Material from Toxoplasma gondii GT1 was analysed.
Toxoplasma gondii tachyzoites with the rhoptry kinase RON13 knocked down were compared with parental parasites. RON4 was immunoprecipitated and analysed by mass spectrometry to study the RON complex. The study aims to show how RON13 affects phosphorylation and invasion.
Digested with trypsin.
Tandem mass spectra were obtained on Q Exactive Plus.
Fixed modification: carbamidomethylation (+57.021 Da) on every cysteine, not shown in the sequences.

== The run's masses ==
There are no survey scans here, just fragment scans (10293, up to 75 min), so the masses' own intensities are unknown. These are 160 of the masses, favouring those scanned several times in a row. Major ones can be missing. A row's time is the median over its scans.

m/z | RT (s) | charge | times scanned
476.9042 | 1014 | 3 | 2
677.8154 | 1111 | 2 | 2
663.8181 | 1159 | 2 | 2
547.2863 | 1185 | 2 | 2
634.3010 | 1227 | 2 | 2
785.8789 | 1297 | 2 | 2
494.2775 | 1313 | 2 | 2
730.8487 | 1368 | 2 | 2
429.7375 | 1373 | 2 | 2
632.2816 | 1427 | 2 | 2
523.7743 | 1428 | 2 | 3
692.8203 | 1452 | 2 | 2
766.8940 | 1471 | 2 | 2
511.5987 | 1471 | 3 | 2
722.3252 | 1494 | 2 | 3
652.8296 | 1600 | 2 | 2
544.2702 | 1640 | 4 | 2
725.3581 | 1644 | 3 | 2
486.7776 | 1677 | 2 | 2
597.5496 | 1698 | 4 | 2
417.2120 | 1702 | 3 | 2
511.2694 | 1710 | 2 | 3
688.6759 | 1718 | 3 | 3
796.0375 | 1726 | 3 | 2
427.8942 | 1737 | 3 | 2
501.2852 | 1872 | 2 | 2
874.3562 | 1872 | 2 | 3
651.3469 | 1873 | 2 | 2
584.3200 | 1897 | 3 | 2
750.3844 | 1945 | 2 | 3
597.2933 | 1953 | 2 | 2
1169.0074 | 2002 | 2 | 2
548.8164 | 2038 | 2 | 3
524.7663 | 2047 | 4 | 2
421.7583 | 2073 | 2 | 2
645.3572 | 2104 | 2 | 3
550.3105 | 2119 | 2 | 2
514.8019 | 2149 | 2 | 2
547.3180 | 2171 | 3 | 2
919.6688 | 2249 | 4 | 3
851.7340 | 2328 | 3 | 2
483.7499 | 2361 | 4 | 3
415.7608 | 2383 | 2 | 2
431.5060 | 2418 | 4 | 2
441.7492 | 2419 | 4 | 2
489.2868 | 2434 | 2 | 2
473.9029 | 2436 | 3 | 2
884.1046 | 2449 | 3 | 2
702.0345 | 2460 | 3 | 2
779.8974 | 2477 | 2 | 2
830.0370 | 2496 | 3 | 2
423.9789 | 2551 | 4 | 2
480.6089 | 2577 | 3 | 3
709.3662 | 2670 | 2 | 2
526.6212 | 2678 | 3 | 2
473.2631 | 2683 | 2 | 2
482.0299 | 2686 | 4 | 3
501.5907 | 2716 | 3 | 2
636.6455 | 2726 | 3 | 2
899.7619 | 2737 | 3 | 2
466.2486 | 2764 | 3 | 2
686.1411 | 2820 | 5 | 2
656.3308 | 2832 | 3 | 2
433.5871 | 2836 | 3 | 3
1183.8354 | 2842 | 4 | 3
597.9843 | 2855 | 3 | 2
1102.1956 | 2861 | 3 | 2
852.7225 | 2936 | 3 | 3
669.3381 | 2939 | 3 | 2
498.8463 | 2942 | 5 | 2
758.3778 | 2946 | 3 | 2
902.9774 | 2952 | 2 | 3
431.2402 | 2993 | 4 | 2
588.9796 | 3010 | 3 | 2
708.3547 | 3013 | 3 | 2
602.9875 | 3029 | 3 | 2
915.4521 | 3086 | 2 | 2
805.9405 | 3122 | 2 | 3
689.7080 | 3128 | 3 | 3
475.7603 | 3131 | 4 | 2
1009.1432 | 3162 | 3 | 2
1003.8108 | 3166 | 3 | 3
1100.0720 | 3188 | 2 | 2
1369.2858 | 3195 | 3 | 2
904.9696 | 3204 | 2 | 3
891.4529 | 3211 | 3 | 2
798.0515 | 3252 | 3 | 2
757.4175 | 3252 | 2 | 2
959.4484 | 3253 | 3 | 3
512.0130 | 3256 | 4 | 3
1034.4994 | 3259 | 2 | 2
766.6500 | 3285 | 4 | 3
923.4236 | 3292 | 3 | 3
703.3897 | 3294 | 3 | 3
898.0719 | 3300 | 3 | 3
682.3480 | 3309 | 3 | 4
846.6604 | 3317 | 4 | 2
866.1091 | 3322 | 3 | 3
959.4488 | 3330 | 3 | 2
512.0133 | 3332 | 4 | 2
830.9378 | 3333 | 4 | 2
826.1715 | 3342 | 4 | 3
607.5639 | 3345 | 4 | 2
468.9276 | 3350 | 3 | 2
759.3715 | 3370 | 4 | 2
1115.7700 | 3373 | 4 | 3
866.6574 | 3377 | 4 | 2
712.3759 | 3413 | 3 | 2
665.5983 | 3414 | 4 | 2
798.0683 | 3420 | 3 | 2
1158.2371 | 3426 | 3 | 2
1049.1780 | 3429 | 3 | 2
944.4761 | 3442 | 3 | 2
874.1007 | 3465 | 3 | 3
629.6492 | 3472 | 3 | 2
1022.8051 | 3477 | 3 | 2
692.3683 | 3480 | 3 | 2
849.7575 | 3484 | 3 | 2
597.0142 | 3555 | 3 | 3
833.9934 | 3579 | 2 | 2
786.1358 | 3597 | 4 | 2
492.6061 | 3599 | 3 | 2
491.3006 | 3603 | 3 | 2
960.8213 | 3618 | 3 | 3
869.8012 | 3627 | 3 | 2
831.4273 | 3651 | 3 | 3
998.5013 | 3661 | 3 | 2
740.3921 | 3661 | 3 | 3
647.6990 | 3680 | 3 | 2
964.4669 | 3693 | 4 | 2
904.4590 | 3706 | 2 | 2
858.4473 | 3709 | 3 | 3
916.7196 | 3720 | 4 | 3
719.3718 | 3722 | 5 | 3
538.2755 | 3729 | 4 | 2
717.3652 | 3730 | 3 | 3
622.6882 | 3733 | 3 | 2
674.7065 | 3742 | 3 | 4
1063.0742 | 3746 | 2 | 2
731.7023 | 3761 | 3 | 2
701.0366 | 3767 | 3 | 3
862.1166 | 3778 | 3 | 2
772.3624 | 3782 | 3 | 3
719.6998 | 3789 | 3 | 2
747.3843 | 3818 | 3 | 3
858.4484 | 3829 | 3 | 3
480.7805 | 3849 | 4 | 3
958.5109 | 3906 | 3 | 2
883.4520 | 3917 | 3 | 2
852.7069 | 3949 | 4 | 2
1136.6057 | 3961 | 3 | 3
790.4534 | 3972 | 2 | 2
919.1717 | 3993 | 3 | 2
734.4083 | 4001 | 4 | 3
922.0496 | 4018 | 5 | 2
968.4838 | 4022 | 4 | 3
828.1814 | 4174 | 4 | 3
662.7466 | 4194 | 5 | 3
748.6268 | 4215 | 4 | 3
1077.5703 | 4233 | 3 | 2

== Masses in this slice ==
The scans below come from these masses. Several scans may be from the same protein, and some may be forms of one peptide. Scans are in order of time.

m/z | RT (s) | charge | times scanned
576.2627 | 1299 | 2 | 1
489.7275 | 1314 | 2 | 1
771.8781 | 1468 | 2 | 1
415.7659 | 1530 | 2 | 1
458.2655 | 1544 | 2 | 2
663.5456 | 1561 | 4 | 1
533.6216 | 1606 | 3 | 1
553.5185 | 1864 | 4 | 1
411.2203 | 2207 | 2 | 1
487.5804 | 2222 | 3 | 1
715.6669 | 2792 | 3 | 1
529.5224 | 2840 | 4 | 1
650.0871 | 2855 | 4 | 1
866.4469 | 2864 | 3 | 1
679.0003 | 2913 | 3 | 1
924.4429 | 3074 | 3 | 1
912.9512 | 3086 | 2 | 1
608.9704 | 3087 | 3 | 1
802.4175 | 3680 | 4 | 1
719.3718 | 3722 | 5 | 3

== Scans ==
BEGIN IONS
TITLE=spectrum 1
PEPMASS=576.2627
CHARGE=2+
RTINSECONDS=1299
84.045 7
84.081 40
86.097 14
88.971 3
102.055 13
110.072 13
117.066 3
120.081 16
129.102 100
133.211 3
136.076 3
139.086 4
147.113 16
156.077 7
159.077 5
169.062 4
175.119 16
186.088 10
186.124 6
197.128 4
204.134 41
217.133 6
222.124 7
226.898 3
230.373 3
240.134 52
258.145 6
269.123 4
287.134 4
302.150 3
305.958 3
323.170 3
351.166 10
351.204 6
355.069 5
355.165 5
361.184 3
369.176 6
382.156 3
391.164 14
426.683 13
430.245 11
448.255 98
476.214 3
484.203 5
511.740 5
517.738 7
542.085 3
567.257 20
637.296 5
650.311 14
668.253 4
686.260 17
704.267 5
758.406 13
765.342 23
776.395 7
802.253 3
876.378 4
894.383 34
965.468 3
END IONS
Matches:
1. EKEDSDPFGK (prob. 99%)
From: Putative eukaryotic translation initiation factor 3 subunit 7 (TGGT1_317720, S7UGQ9)
Annotated peaks: 84.045 (imm E-H2O); 84.081 (imm K-NH3); 102.055 (a(1)); 120.081 (imm F); 129.102 (y(1)-H2O); 147.113 (y(1)); 186.124 (y(2)-H2O); 204.134 (y(2)); 240.134 (b(2)-H2O); 258.145 (b(2)); 302.150 (internal PFG); 351.204 (y(3)); 369.176 (b(3)-H2O); 430.245 (y(4)-H2O); 448.255 (y(4)); 484.203 (b(4)-H2O); 511.740 (y(9)^2+); 567.257 (precursor-H2O^2+); 650.311 (y(6)); 686.260 (b(6)-H2O); 704.267 (b(6)); 765.342 (y(7)); 876.378 (y(8)-H2O); 894.383 (y(8))

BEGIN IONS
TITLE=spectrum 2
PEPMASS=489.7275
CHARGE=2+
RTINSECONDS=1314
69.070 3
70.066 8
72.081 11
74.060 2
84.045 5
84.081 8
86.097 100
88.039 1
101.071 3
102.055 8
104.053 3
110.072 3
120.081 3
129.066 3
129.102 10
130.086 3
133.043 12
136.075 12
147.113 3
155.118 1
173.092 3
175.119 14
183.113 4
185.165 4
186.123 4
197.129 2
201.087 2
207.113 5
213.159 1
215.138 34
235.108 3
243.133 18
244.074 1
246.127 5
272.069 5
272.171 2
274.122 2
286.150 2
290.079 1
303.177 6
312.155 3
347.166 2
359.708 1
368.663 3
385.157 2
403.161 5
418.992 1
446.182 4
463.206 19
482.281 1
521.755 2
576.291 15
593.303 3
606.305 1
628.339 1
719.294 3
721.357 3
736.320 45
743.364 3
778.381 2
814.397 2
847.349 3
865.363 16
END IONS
Matches:
1. IECLCQR (prob. 99%)
From: Serine hydroxymethyltransferase (TGGT1_234190, S7UVS8)
Annotated peaks: 84.045 (imm E-H2O); 86.097 (imm L/I); 101.071 (imm Q); 102.055 (imm E); 133.043 (imm C(cam)); 175.119 (y(1)); 215.138 (a(2)); 243.133 (b(2)); 246.127 (internal CL-CO); 272.069 (internal EC-H2O); 274.122 (internal CL); 286.150 (y(2)-NH3); 290.079 (internal EC); 303.177 (y(2)); 368.663 (y(5)^2+); 385.157 (b(3)-H2O); 403.161 (b(3)); 446.182 (y(3)-NH3); 463.206 (y(3)); 576.291 (y(4)); 719.294 (y(5)-NH3); 736.320 (y(5)); 847.349 (y(6)-H2O); 865.363 (y(6))

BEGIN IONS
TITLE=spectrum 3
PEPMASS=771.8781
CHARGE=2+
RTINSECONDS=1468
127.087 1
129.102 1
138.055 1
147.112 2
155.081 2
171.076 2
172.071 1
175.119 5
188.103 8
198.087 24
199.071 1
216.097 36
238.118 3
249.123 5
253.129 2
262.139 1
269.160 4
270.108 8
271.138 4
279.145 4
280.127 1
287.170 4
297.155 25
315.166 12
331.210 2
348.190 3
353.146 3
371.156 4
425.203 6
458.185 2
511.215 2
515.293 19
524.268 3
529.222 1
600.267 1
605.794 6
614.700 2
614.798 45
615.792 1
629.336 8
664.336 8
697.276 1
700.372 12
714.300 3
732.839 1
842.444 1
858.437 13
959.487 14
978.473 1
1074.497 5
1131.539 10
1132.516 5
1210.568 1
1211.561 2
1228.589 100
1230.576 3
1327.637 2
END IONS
Matches:
1. NTVPGDTSAANPSGVR (prob. 99%)
From: Serine hydroxymethyltransferase (TGGT1_234190, S7UVS8)
Annotated peaks: 127.087 (internal PG-CO); 155.081 (internal PG); 175.119 (y(1)); 188.103 (a(2)); 198.087 (b(2)-H2O); 199.071 (b(2)-NH3); 216.097 (b(2)); 270.108 (internal PGD); 287.170 (a(3)); 297.155 (b(3)-H2O); 315.166 (b(3)); 331.210 (y(3)); 371.156 (internal PGDT); 458.185 (internal PGDTS); 515.293 (y(5)); 529.222 (internal PGDTSA); 605.794 (y(13)-H2O^2+); 614.798 (y(13)^2+); 629.336 (y(6)); 664.336 (y(14)^2+); 700.372 (y(7)); 858.437 (y(9)); 959.487 (y(10)); 1131.539 (y(12)); 1210.568 (y(13)-H2O); 1211.561 (y(13)-NH3); 1228.589 (y(13))

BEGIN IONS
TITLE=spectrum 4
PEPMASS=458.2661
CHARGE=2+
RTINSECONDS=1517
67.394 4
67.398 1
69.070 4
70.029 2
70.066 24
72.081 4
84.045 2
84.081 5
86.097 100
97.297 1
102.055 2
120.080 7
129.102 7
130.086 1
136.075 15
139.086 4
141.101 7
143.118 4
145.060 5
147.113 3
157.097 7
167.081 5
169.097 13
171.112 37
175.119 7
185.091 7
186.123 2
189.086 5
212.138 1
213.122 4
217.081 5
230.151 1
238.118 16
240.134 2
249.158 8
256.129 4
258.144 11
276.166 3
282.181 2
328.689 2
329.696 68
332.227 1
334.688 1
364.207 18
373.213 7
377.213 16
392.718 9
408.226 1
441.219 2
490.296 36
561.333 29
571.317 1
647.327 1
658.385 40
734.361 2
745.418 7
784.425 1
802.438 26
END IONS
Matches:
1. IGSPALTTR (prob. 99%)
From: Serine hydroxymethyltransferase (TGGT1_234190, S7UVS8)
Annotated peaks: 70.066 (imm P); 86.097 (imm L/I); 141.101 (internal PA-CO); 143.118 (a(2)); 145.060 (internal GS); 157.097 (internal SP-CO); 167.081 (internal SP-H2O); 169.097 (internal PA); 171.112 (b(2)); 175.119 (y(1)); 185.091 (internal SP); 230.151 (a(3)); 238.118 (internal SPA-H2O); 240.134 (b(3)-H2O); 256.129 (internal SPA); 258.144 (b(3)); 276.166 (y(2)); 282.181 (internal PAL); 329.696 (y(6)^2+); 364.207 (y(7)-H2O^2+); 373.213 (y(7)^2+); 377.213 (y(3)); 392.718 (y(8)-H2O^2+); 408.226 (b(5)-H2O); 490.296 (y(4)); 561.333 (y(5)); 658.385 (y(6)); 745.418 (y(7)); 784.425 (y(8)-H2O); 802.438 (y(8))

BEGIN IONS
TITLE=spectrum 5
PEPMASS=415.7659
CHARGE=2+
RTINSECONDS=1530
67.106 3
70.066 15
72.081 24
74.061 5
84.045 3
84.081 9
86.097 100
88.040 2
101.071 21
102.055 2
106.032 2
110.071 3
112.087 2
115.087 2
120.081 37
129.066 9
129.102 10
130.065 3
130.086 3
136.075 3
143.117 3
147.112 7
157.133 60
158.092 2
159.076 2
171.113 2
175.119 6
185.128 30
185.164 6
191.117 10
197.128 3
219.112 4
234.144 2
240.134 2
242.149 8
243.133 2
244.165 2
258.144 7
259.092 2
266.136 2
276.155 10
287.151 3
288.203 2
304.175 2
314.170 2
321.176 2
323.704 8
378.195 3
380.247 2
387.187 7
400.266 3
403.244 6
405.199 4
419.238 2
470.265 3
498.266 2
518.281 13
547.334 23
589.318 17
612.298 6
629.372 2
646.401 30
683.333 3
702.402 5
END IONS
Matches:
1. ALVFRPK (prob. 99%)
From: Serine hydroxymethyltransferase (TGGT1_234190, S7UVS8)
Annotated peaks: 70.066 (imm P); 72.081 (imm V); 84.081 (imm K-NH3); 86.097 (imm L/I); 112.087 (imm R-NH3); 120.081 (imm F); 129.102 (y(1)-H2O); 130.086 (y(1)-NH3); 147.112 (y(1)); 157.133 (a(2)); 185.128 (b(2)); 244.165 (y(2)); 304.175 (internal FR); 323.704 (y(5)^2+); 380.247 (y(6)^2+); 400.266 (y(3)); 403.244 (internal VFR); 547.334 (y(4)); 629.372 (y(5)-NH3); 646.401 (y(5))

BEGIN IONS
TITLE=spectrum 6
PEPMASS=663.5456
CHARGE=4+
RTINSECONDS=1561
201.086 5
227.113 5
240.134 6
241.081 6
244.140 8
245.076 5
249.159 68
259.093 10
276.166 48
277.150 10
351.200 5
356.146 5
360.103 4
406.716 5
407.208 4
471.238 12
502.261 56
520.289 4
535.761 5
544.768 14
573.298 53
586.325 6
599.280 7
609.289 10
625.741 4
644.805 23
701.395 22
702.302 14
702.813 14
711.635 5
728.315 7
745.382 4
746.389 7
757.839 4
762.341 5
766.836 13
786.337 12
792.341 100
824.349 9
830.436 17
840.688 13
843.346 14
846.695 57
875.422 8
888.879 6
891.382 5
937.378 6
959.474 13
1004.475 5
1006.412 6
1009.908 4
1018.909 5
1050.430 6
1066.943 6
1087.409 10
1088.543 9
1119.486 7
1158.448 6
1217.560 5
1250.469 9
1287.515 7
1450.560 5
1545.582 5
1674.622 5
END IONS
Matches:
1. LYSRPEEEDEDAEEEEKAPETR (prob. 99%)
From: Putative eukaryotic translation initiation factor 3 subunit 7 (TGGT1_317720, S7UGQ9)
Annotated peaks: 201.086 (internal AE); 241.081 (internal EE-H2O); 244.140 (internal SR); 245.076 (internal ED); 249.159 (a(2)); 259.093 (internal EE); 276.166 (y(2)); 277.150 (b(2)); 351.200 (y(6)^2+); 356.146 (internal PEE); 360.103 (internal DED); 406.716 (y(7)-H2O^2+); 407.208 (y(7)-NH3^2+); 471.238 (y(8)-H2O^2+); 502.261 (y(4)); 520.289 (b(4)); 535.761 (y(9)-H2O^2+); 544.768 (y(9)^2+); 573.298 (y(5)); 609.289 (y(10)^2+); 644.805 (y(11)^2+); 701.395 (y(6)); 746.389 (b(6)); 757.839 (y(13)-H2O^2+); 766.836 (y(13)^2+); 792.341 (y(20)^3+); 824.349 (y(14)^2+); 830.436 (y(7)); 846.695 (y(21)^3+); 875.422 (b(7)); 888.879 (y(15)^2+); 959.474 (y(8)); 1004.475 (b(8)); 1066.943 (b(18)-NH3^2+); 1119.486 (b(9)); 1217.560 (y(10))

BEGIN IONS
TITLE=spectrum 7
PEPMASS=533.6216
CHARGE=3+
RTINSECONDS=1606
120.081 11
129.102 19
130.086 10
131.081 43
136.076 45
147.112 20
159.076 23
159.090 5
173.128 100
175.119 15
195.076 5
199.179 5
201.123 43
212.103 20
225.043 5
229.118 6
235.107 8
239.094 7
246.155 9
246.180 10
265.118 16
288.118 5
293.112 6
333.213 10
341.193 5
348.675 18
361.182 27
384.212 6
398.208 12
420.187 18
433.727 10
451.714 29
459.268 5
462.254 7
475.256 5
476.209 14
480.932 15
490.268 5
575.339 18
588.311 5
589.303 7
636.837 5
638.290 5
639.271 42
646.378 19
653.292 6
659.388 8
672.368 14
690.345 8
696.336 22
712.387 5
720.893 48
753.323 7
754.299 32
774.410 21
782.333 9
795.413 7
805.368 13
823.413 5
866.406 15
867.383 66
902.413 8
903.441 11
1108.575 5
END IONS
Matches:
1. SAPSRPSGNVALESVK (prob. 99%)
From: Transmembrane protein (TGGT1_207170, A0A125YZN9)
Annotated peaks: 129.102 (y(1)-H2O); 130.086 (y(1)-NH3); 131.081 (a(2)); 147.112 (y(1)); 159.076 (b(2)); 246.180 (y(2)); 333.213 (y(3)); 341.193 (internal PSR); 462.254 (y(4)); 480.932 (y(14)^3+); 575.339 (y(5)); 646.378 (y(6)); 672.368 (y(13)^2+); 712.387 (y(14)-NH3^2+); 720.893 (y(14)^2+)

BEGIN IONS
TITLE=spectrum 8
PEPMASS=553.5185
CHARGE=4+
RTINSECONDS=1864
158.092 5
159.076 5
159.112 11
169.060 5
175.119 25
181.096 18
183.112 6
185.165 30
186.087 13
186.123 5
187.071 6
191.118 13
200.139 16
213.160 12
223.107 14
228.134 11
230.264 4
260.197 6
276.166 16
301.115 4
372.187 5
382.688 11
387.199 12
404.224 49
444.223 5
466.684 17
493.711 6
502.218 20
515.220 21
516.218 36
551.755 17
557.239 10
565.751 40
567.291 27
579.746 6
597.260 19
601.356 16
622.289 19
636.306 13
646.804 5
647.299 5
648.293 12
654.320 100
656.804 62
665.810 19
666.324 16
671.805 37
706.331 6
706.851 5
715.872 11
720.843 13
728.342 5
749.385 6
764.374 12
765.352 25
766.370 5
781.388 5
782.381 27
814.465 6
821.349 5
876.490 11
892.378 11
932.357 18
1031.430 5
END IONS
Matches:
1. ANNDNEHHVVLSVQSYQTR (prob. 99%)
From: Putative eukaryotic translation initiation factor 3 subunit 7 (TGGT1_317720, S7UGQ9)
Annotated peaks: 158.092 (a(2)); 169.060 (b(2)-NH3); 175.119 (y(1)); 185.165 (internal VL-CO); 186.087 (b(2)); 200.139 (internal VQ-CO); 213.160 (internal VL); 228.134 (internal VQ); 276.166 (y(2)); 382.688 (y(6)-H2O^2+); 387.199 (y(3)-NH3); 404.224 (y(3)); 466.684 (b(8)^2+); 516.218 (b(9)^2+); 557.239 (b(10)-NH3^2+); 565.751 (b(10)^2+); 567.291 (y(4)); 622.289 (b(11)^2+); 636.306 (y(5)-H2O); 654.320 (y(5)); 656.804 (b(12)-H2O^2+); 665.810 (b(12)^2+); 764.374 (y(6)-H2O); 765.352 (y(6)-NH3); 782.381 (y(6)); 932.357 (b(8)); 1031.430 (b(9))

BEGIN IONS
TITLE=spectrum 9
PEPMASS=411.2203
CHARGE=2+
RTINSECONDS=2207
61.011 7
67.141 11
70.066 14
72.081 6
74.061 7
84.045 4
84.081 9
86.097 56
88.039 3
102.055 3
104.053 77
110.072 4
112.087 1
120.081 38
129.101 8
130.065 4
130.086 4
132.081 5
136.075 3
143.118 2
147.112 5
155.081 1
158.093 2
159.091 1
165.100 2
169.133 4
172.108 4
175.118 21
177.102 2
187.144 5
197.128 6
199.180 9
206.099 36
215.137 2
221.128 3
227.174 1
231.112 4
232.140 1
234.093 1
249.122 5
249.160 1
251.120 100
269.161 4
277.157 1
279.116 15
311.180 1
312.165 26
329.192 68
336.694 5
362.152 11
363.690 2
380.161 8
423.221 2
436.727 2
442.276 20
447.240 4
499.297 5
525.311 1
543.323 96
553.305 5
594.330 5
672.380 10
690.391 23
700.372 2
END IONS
Matches:
1. MFTIPGR (prob. 99%)
From: Putative eukaryotic translation initiation factor 3 subunit 7 (TGGT1_317720, S7UGQ9)
Annotated peaks: 70.066 (imm P); 74.061 (imm T); 86.097 (imm L/I); 104.053 (imm M); 112.087 (imm R-NH3); 120.081 (imm F); 155.081 (internal PG); 158.093 (y(1)-NH3); 175.118 (y(1)); 187.144 (internal TI-CO); 197.128 (internal TI-H2O); 215.137 (internal TI); 221.128 (internal FT-CO); 231.112 (internal FT-H2O); 232.140 (y(2)); 249.122 (internal FT); 251.120 (a(2)); 279.116 (b(2)); 311.180 (y(3)-H2O); 312.165 (y(3)-NH3); 329.192 (y(3)); 336.694 (y(6)-H2O^2+); 362.152 (b(3)-H2O); 380.161 (b(3)); 442.276 (y(4)); 525.311 (y(5)-H2O); 543.323 (y(5)); 672.380 (y(6)-H2O); 690.391 (y(6))

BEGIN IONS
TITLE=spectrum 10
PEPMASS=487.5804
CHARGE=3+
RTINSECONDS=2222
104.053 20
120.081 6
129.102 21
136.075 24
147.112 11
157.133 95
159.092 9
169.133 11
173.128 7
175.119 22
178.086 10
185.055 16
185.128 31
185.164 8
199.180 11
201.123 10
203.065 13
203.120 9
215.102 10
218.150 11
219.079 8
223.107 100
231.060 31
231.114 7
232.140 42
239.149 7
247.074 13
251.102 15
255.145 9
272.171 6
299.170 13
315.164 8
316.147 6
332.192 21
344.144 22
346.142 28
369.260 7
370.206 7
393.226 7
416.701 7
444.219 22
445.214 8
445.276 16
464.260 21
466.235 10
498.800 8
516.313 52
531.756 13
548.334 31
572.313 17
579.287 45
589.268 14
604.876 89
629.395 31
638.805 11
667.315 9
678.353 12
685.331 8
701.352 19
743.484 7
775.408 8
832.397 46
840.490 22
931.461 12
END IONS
Matches:
1. AIVDMVMEKPDGR (prob. 99%)
From: Putative eukaryotic translation initiation factor 3 subunit 7 (TGGT1_317720, S7UGQ9)
Annotated peaks: 104.053 (imm M); 157.133 (a(2)); 175.119 (y(1)); 185.128 (b(2)); 232.140 (y(2)); 346.142 (internal VDM); 416.701 (y(7)^2+); 444.219 (y(4)); 466.235 (y(8)^2+); 531.756 (y(9)^2+); 572.313 (y(5)); 589.268 (y(10)^2+); 638.805 (y(11)^2+); 701.352 (y(6)); 832.397 (y(7)); 931.461 (y(8))

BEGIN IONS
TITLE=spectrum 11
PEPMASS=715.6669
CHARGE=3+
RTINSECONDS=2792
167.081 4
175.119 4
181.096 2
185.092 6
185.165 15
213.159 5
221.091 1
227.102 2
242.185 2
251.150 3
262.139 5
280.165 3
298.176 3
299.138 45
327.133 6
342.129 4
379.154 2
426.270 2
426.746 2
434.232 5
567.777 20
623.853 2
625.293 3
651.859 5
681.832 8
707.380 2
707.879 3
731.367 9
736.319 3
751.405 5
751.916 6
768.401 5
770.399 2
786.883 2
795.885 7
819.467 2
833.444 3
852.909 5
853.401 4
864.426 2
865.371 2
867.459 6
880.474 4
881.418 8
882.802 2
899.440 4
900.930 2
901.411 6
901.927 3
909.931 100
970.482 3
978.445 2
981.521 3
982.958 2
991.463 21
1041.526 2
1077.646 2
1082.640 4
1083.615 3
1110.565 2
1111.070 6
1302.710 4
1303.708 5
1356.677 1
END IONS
Compared with scan 2, this peptide measures about 1166.54 Da heavier. Recurring here: scan 2's y(1), y(5) and y(6).
Matches:
1. YYGGNEVIDRIECLCQR (prob. 99%)
From: Serine hydroxymethyltransferase (TGGT1_234190, S7UVS8)
Annotated peaks: 175.119 (y(1)); 185.165 (internal VI-CO); 213.159 (internal VI); 221.091 (internal YG); 299.138 (a(2)); 327.133 (b(2)); 567.777 (y(8)^2+); 625.293 (y(9)^2+); 681.832 (y(10)^2+); 731.367 (y(11)^2+); 736.319 (y(5)); 786.883 (y(12)-H2O^2+); 795.885 (y(12)^2+); 852.909 (y(13)^2+); 865.371 (y(6)); 881.418 (y(14)^2+); 900.930 (y(15)-H2O^2+); 901.411 (y(15)-NH3^2+); 909.931 (y(15)^2+); 978.445 (y(7)); 982.958 (y(16)-NH3^2+); 991.463 (y(16)^2+)

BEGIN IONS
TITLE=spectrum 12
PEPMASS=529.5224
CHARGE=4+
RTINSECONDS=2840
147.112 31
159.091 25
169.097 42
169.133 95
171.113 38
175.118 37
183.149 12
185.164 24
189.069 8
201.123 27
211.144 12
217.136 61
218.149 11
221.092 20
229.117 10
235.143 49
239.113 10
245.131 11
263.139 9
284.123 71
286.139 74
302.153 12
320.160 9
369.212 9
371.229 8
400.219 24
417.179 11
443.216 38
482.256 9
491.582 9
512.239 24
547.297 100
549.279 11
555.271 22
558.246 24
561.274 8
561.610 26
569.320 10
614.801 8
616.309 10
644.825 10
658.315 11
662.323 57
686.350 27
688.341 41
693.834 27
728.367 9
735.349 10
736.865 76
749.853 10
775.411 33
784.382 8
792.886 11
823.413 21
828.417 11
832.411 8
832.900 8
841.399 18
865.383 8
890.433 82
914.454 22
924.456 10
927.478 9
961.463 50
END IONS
Matches:
1. IMGLDLPSGGHLTHGFYTAK (prob. 99%)
From: Serine hydroxymethyltransferase (TGGT1_234190, S7UVS8)
Annotated peaks: 147.112 (y(1)); 201.123 (y(2)-NH3); 217.136 (a(2)); 218.149 (y(2)); 245.131 (b(2)); 286.139 (internal GLD); 302.153 (b(3)); 417.179 (internal MGLD); 482.256 (y(4)); 491.582 (y(14)^3+); 549.279 (internal PSGGHL); 616.309 (y(11)^2+); 644.825 (y(12)^2+); 686.350 (y(6)); 688.341 (y(13)^2+); 736.865 (y(14)^2+); 823.413 (y(7)); 924.456 (y(8))

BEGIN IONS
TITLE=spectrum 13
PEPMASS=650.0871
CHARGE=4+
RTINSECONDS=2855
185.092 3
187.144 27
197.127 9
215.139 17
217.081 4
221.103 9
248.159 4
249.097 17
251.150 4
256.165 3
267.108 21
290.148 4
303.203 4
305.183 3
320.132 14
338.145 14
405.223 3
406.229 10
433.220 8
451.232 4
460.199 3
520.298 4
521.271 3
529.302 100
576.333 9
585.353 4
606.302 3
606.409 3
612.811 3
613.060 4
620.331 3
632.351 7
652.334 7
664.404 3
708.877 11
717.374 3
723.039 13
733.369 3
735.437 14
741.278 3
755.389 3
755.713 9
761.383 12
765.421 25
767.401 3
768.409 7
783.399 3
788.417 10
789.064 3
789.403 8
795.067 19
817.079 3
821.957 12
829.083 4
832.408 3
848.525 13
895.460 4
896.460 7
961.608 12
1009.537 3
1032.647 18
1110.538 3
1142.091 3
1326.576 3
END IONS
Matches:
1. LTTDGTDNHLLLMDLRPDGITGTK (prob. 99%)
From: Serine hydroxymethyltransferase (TGGT1_234190, S7UVS8)
Annotated peaks: 187.144 (a(2)); 197.127 (b(2)-H2O); 215.139 (b(2)); 217.081 (internal TD); 248.159 (y(2)); 251.150 (internal HL); 305.183 (y(3)); 406.229 (y(4)); 520.298 (y(10)-H2O^2+); 529.302 (y(10)^2+); 576.333 (y(6)); 652.334 (y(12)^2+); 708.877 (y(13)^2+); 723.039 (y(20)^3+); 761.383 (y(21)^3+); 765.421 (y(14)^2+); 788.417 (y(8)); 795.067 (y(22)^3+); 821.957 (y(15)^2+); 896.460 (b(16)-H2O^2+)
Probably mixed in: EHALLAFTLGVK (2+, m/z 649.88): 267.108 (b(2)); 303.203 (y(3)); 338.145 (b(3)); 451.232 (b(4)); 664.404 (y(6)); 735.437 (y(7)); 848.525 (y(8)); 961.608 (y(9)); 1032.647 (y(10))

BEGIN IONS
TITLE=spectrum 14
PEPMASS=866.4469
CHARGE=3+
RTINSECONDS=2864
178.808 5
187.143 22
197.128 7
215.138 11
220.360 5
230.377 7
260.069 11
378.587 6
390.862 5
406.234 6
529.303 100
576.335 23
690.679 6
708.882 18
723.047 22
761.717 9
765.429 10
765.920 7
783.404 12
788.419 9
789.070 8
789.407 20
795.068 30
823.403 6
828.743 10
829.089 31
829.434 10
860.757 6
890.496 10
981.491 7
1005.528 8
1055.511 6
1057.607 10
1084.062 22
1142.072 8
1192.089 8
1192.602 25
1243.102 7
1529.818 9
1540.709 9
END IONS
Same neutral mass as scan 13, at another charge and at about the same time. Recurring here: that scan's b(2), y(4), y(6), y(8), y(10)^2+, y(13)^2+, y(14)^2+ and y(22)^3+.
Matches:
1. LTTDGTDNHLLLMDLRPDGITGTK (prob. 90%)
From: Serine hydroxymethyltransferase (TGGT1_234190, S7UVS8)
Annotated peaks: 187.143 (a(2)); 197.128 (b(2)-H2O); 215.138 (b(2)); 406.234 (y(4)); 529.303 (y(10)^2+); 576.335 (y(6)); 708.882 (y(13)^2+); 765.429 (y(14)^2+); 788.419 (y(8)); 795.068 (y(22)^3+); 860.757 (precursor-NH3^3+); 890.496 (y(16)^2+); 1057.607 (y(10)); 1084.062 (y(20)^2+); 1192.089 (y(22)^2+); 1529.818 (y(14)); 1540.709 (b(14))

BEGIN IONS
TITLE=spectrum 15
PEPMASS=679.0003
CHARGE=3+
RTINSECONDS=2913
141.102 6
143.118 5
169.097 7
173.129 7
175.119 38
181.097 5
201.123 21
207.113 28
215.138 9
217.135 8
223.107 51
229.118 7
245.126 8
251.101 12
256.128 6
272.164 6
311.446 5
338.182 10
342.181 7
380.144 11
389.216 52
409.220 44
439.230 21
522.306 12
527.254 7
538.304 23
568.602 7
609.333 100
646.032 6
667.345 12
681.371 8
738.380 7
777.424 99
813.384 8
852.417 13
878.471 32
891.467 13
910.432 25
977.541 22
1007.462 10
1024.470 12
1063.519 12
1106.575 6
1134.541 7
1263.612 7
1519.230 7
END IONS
Matches:
1. FSPPPFVEAGDNPASIAYR (prob. 99%)
From: Putative eukaryotic translation initiation factor 3 subunit 7 (TGGT1_317720, S7UGQ9)
Annotated peaks: 141.102 (internal PA-CO); 169.097 (internal PA); 173.129 (internal SI-CO); 175.119 (y(1)); 201.123 (internal SI); 207.113 (a(2)); 217.135 (internal PF-CO); 229.118 (internal VE); 245.126 (internal PF); 256.128 (internal PAS); 338.182 (y(2)); 342.181 (internal PPF); 389.216 (y(7)^2+); 409.220 (y(3)); 439.230 (internal PPPF); 522.306 (y(4)); 538.304 (internal PPPFV); 609.333 (y(5)); 667.345 (internal PPPFVE); 777.424 (y(7)); 852.417 (y(16)^2+); 891.467 (y(8)); 1063.519 (y(10)); 1134.541 (y(11)); 1263.612 (y(12))

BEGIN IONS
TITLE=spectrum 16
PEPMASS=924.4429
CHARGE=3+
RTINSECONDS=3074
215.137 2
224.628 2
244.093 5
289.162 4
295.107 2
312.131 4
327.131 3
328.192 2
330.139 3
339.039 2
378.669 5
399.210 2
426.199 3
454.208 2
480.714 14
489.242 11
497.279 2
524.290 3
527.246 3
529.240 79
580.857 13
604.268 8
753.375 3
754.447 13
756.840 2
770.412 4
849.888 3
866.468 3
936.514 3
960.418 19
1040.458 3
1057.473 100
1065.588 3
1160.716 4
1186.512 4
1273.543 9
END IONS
Matches:
1. ANGSIVDLLTVNETASEPPMQDAENR (prob. 90%)
From: Putative eukaryotic translation initiation factor 3 subunit 7 (TGGT1_317720, S7UGQ9)
Annotated peaks: 215.137 (internal LT); 244.093 (internal NE); 289.162 (y(2)); 312.131 (b(4)-H2O); 330.139 (b(4)); 426.199 (b(5)-NH3); 454.208 (internal PPMQ); 480.714 (y(8)^2+); 489.242 (y(4)); 529.240 (y(9)^2+); 604.268 (y(5)); 753.375 (b(8)-NH3); 866.468 (b(9)-NH3); 960.418 (y(8)); 1057.473 (y(9)); 1065.588 (b(11)-H2O); 1186.512 (y(10)); 1273.543 (y(11))

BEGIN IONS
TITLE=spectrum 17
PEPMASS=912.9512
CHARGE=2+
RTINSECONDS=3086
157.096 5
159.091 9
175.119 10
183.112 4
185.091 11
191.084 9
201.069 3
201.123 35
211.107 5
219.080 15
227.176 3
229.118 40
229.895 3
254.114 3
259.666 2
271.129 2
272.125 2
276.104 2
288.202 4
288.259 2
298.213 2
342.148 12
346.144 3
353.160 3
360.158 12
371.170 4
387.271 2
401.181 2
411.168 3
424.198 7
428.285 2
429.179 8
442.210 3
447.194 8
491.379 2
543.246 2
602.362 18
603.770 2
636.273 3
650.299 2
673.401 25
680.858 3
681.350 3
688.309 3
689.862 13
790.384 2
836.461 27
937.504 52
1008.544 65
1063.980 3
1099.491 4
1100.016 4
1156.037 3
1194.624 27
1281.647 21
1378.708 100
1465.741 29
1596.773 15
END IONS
Matches:
1. EVMSPSWATYASQVIR (prob. 99%)
From: Serine hydroxymethyltransferase (TGGT1_234190, S7UVS8)
Annotated peaks: 157.096 (internal SP-CO); 159.091 (imm W); 175.119 (y(1)); 185.091 (internal SP); 191.084 (internal MS-CO); 201.069 (internal MS-H2O); 201.123 (a(2)); 211.107 (b(2)-H2O); 219.080 (internal MS); 229.118 (b(2)); 254.114 (internal SPS-H2O); 272.125 (internal SPS); 288.202 (y(2)); 342.148 (b(3)-H2O); 353.160 (internal PSW-H2O); 360.158 (b(3)); 371.170 (internal PSW); 387.271 (y(3)); 429.179 (b(4)-H2O); 442.210 (internal PSWA); 447.194 (b(4)); 602.362 (y(5)); 673.401 (y(6)); 680.858 (y(12)-H2O^2+); 681.350 (y(12)-NH3^2+); 689.862 (y(12)^2+); 790.384 (y(14)-NH3^2+); 836.461 (y(7)); 937.504 (y(8)); 1008.544 (y(9)); 1194.624 (y(10)); 1281.647 (y(11)); 1378.708 (y(12)); 1465.741 (y(13)); 1596.773 (y(14))

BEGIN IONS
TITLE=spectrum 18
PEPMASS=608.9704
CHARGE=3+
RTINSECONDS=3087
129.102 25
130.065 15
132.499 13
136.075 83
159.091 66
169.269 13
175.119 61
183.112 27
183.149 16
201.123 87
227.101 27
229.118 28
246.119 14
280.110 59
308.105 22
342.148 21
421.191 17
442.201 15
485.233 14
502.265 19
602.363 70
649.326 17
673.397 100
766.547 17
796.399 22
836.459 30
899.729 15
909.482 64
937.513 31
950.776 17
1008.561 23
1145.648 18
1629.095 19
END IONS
The same neutral mass as scan 17, at another charge and at about the same time. The peaks in common include that scan's b(2), y(1), y(5), y(6), y(7), y(8) and y(9).
Matches:
1. EVMSPSWATYASQVIR (prob. 90%)
From: Serine hydroxymethyltransferase (TGGT1_234190, S7UVS8)
Annotated peaks: 136.075 (imm Y); 159.091 (imm W); 175.119 (y(1)); 201.123 (a(2)); 229.118 (b(2)); 342.148 (b(3)-H2O); 602.363 (y(5)); 673.397 (y(6)); 836.459 (y(7)); 937.513 (y(8)); 1008.561 (y(9))

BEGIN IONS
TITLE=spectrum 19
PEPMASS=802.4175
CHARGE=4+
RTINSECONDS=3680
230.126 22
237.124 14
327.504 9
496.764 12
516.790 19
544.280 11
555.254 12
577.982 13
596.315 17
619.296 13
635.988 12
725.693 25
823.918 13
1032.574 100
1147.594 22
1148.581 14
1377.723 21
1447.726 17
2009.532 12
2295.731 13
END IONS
Matches:
1. HGEEGSRPTGTKPLQALATQDPELYELLR (prob. 90%)
From: Serine hydroxymethyltransferase (TGGT1_234190, S7UVS8)
Annotated peaks: 516.790 (y(8)^2+); 555.254 (b(11)^2+); 619.296 (b(12)^2+); 725.693 (b(21)^3+); 823.918 (b(16)^2+); 1032.574 (y(8)); 1147.594 (y(9)); 1377.723 (y(25)^2+); 1447.726 (b(14))

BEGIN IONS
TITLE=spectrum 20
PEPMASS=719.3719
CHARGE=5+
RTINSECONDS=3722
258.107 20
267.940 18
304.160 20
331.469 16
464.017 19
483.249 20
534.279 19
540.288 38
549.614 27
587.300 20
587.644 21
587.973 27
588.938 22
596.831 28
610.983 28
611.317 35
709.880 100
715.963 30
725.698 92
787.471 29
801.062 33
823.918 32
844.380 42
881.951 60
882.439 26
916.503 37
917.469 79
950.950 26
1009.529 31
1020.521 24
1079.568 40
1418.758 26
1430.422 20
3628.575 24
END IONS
Compared with scan 19, the neutral mass is about 386.18 Da heavier. The peaks in common include scan 19's b(16)^2+ and b(21)^3+. Shifted by that mass, divided by the ion's charge: scan 19's y(8) to 1418.758 (y(11) here), y(8)^2+ to 709.880 (y(11)^2+ here).
Matches:
1. HGEEGSRPTGTKPLQALATQDPELYELLREEK (prob. 90%)
From: Serine hydroxymethyltransferase (TGGT1_234190, S7UVS8)
Annotated peaks: 483.249 (b(14)^3+); 540.288 (y(8)^2+); 549.614 (b(16)^3+); 587.300 (b(17)^3+); 596.831 (y(9)^2+); 610.983 (b(18)^3+); 611.317 (b(18)^3+ iso1); 709.880 (y(11)^2+); 715.963 (precursor-NH3^5+); 725.698 (b(21)^3+); 787.471 (y(6)); 801.062 (b(23)^3+); 823.918 (b(16)^2+); 881.951 (y(14)^2+); 916.503 (y(7)); 917.469 (y(15)^2+); 1009.529 (y(17)^2+); 1079.568 (y(8)); 1418.758 (y(11))

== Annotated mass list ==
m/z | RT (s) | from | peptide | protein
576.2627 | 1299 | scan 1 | EKEDSDPFGK | Putative eukaryotic translation initiation factor 3 subunit 7 (S7UGQ9)
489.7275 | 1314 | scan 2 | IECLCQR | Serine hydroxymethyltransferase (S7UVS8)
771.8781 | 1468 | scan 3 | NTVPGDTSAANPSGVR | Serine hydroxymethyltransferase (S7UVS8)
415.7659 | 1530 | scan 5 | ALVFRPK | Serine hydroxymethyltransferase (S7UVS8)
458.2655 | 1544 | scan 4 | IGSPALTTR | Serine hydroxymethyltransferase (S7UVS8)
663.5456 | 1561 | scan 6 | LYSRPEEEDEDAEEEEKAPETR | Putative eukaryotic translation initiation factor 3 subunit 7 (S7UGQ9)
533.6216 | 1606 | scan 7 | SAPSRPSGNVALESVK | Transmembrane protein (A0A125YZN9)
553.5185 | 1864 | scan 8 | ANNDNEHHVVLSVQSYQTR | Putative eukaryotic translation initiation factor 3 subunit 7 (S7UGQ9)
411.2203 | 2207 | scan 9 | MFTIPGR | Putative eukaryotic translation initiation factor 3 subunit 7 (S7UGQ9)
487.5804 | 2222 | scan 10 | AIVDMVMEKPDGR | Putative eukaryotic translation initiation factor 3 subunit 7 (S7UGQ9)
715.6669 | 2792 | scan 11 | YYGGNEVIDRIECLCQR | Serine hydroxymethyltransferase (S7UVS8)
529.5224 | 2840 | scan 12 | IMGLDLPSGGHLTHGFYTAK | Serine hydroxymethyltransferase (S7UVS8)
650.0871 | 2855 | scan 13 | LTTDGTDNHLLLMDLRPDGITGTK | Serine hydroxymethyltransferase (S7UVS8)
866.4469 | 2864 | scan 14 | LTTDGTDNHLLLMDLRPDGITGTK | Serine hydroxymethyltransferase (S7UVS8)
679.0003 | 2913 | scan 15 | FSPPPFVEAGDNPASIAYR | Putative eukaryotic translation initiation factor 3 subunit 7 (S7UGQ9)
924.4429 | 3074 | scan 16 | ANGSIVDLLTVNETASEPPMQDAENR | Putative eukaryotic translation initiation factor 3 subunit 7 (S7UGQ9)
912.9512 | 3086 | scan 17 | EVMSPSWATYASQVIR | Serine hydroxymethyltransferase (S7UVS8)
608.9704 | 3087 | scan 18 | EVMSPSWATYASQVIR | Serine hydroxymethyltransferase (S7UVS8)
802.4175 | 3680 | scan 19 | HGEEGSRPTGTKPLQALATQDPELYELLR | Serine hydroxymethyltransferase (S7UVS8)
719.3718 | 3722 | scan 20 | HGEEGSRPTGTKPLQALATQDPELYELLREEK | Serine hydroxymethyltransferase (S7UVS8)

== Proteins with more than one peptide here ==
- Scans 1, 6, 8, 9, 10, 15 and 16: 7 peptides of Putative eukaryotic translation initiation factor 3 subunit 7 (TGGT1_317720, S7UGQ9). These scans cover residues 302-327, 359-377, 380-386, 435-444, 513-531, 550-562 and 576-597 of its 609 residues.
- Scans 2, 3, 4, 5, 11, 12, 13, 14, 17, 18, 19 and 20: 10 peptides of Serine hydroxymethyltransferase (TGGT1_234190, S7UVS8). These scans cover residues 138-169, 210-226, 266-285, 318-324, 435-450, 466-489 and 504-528 of its 595 residues.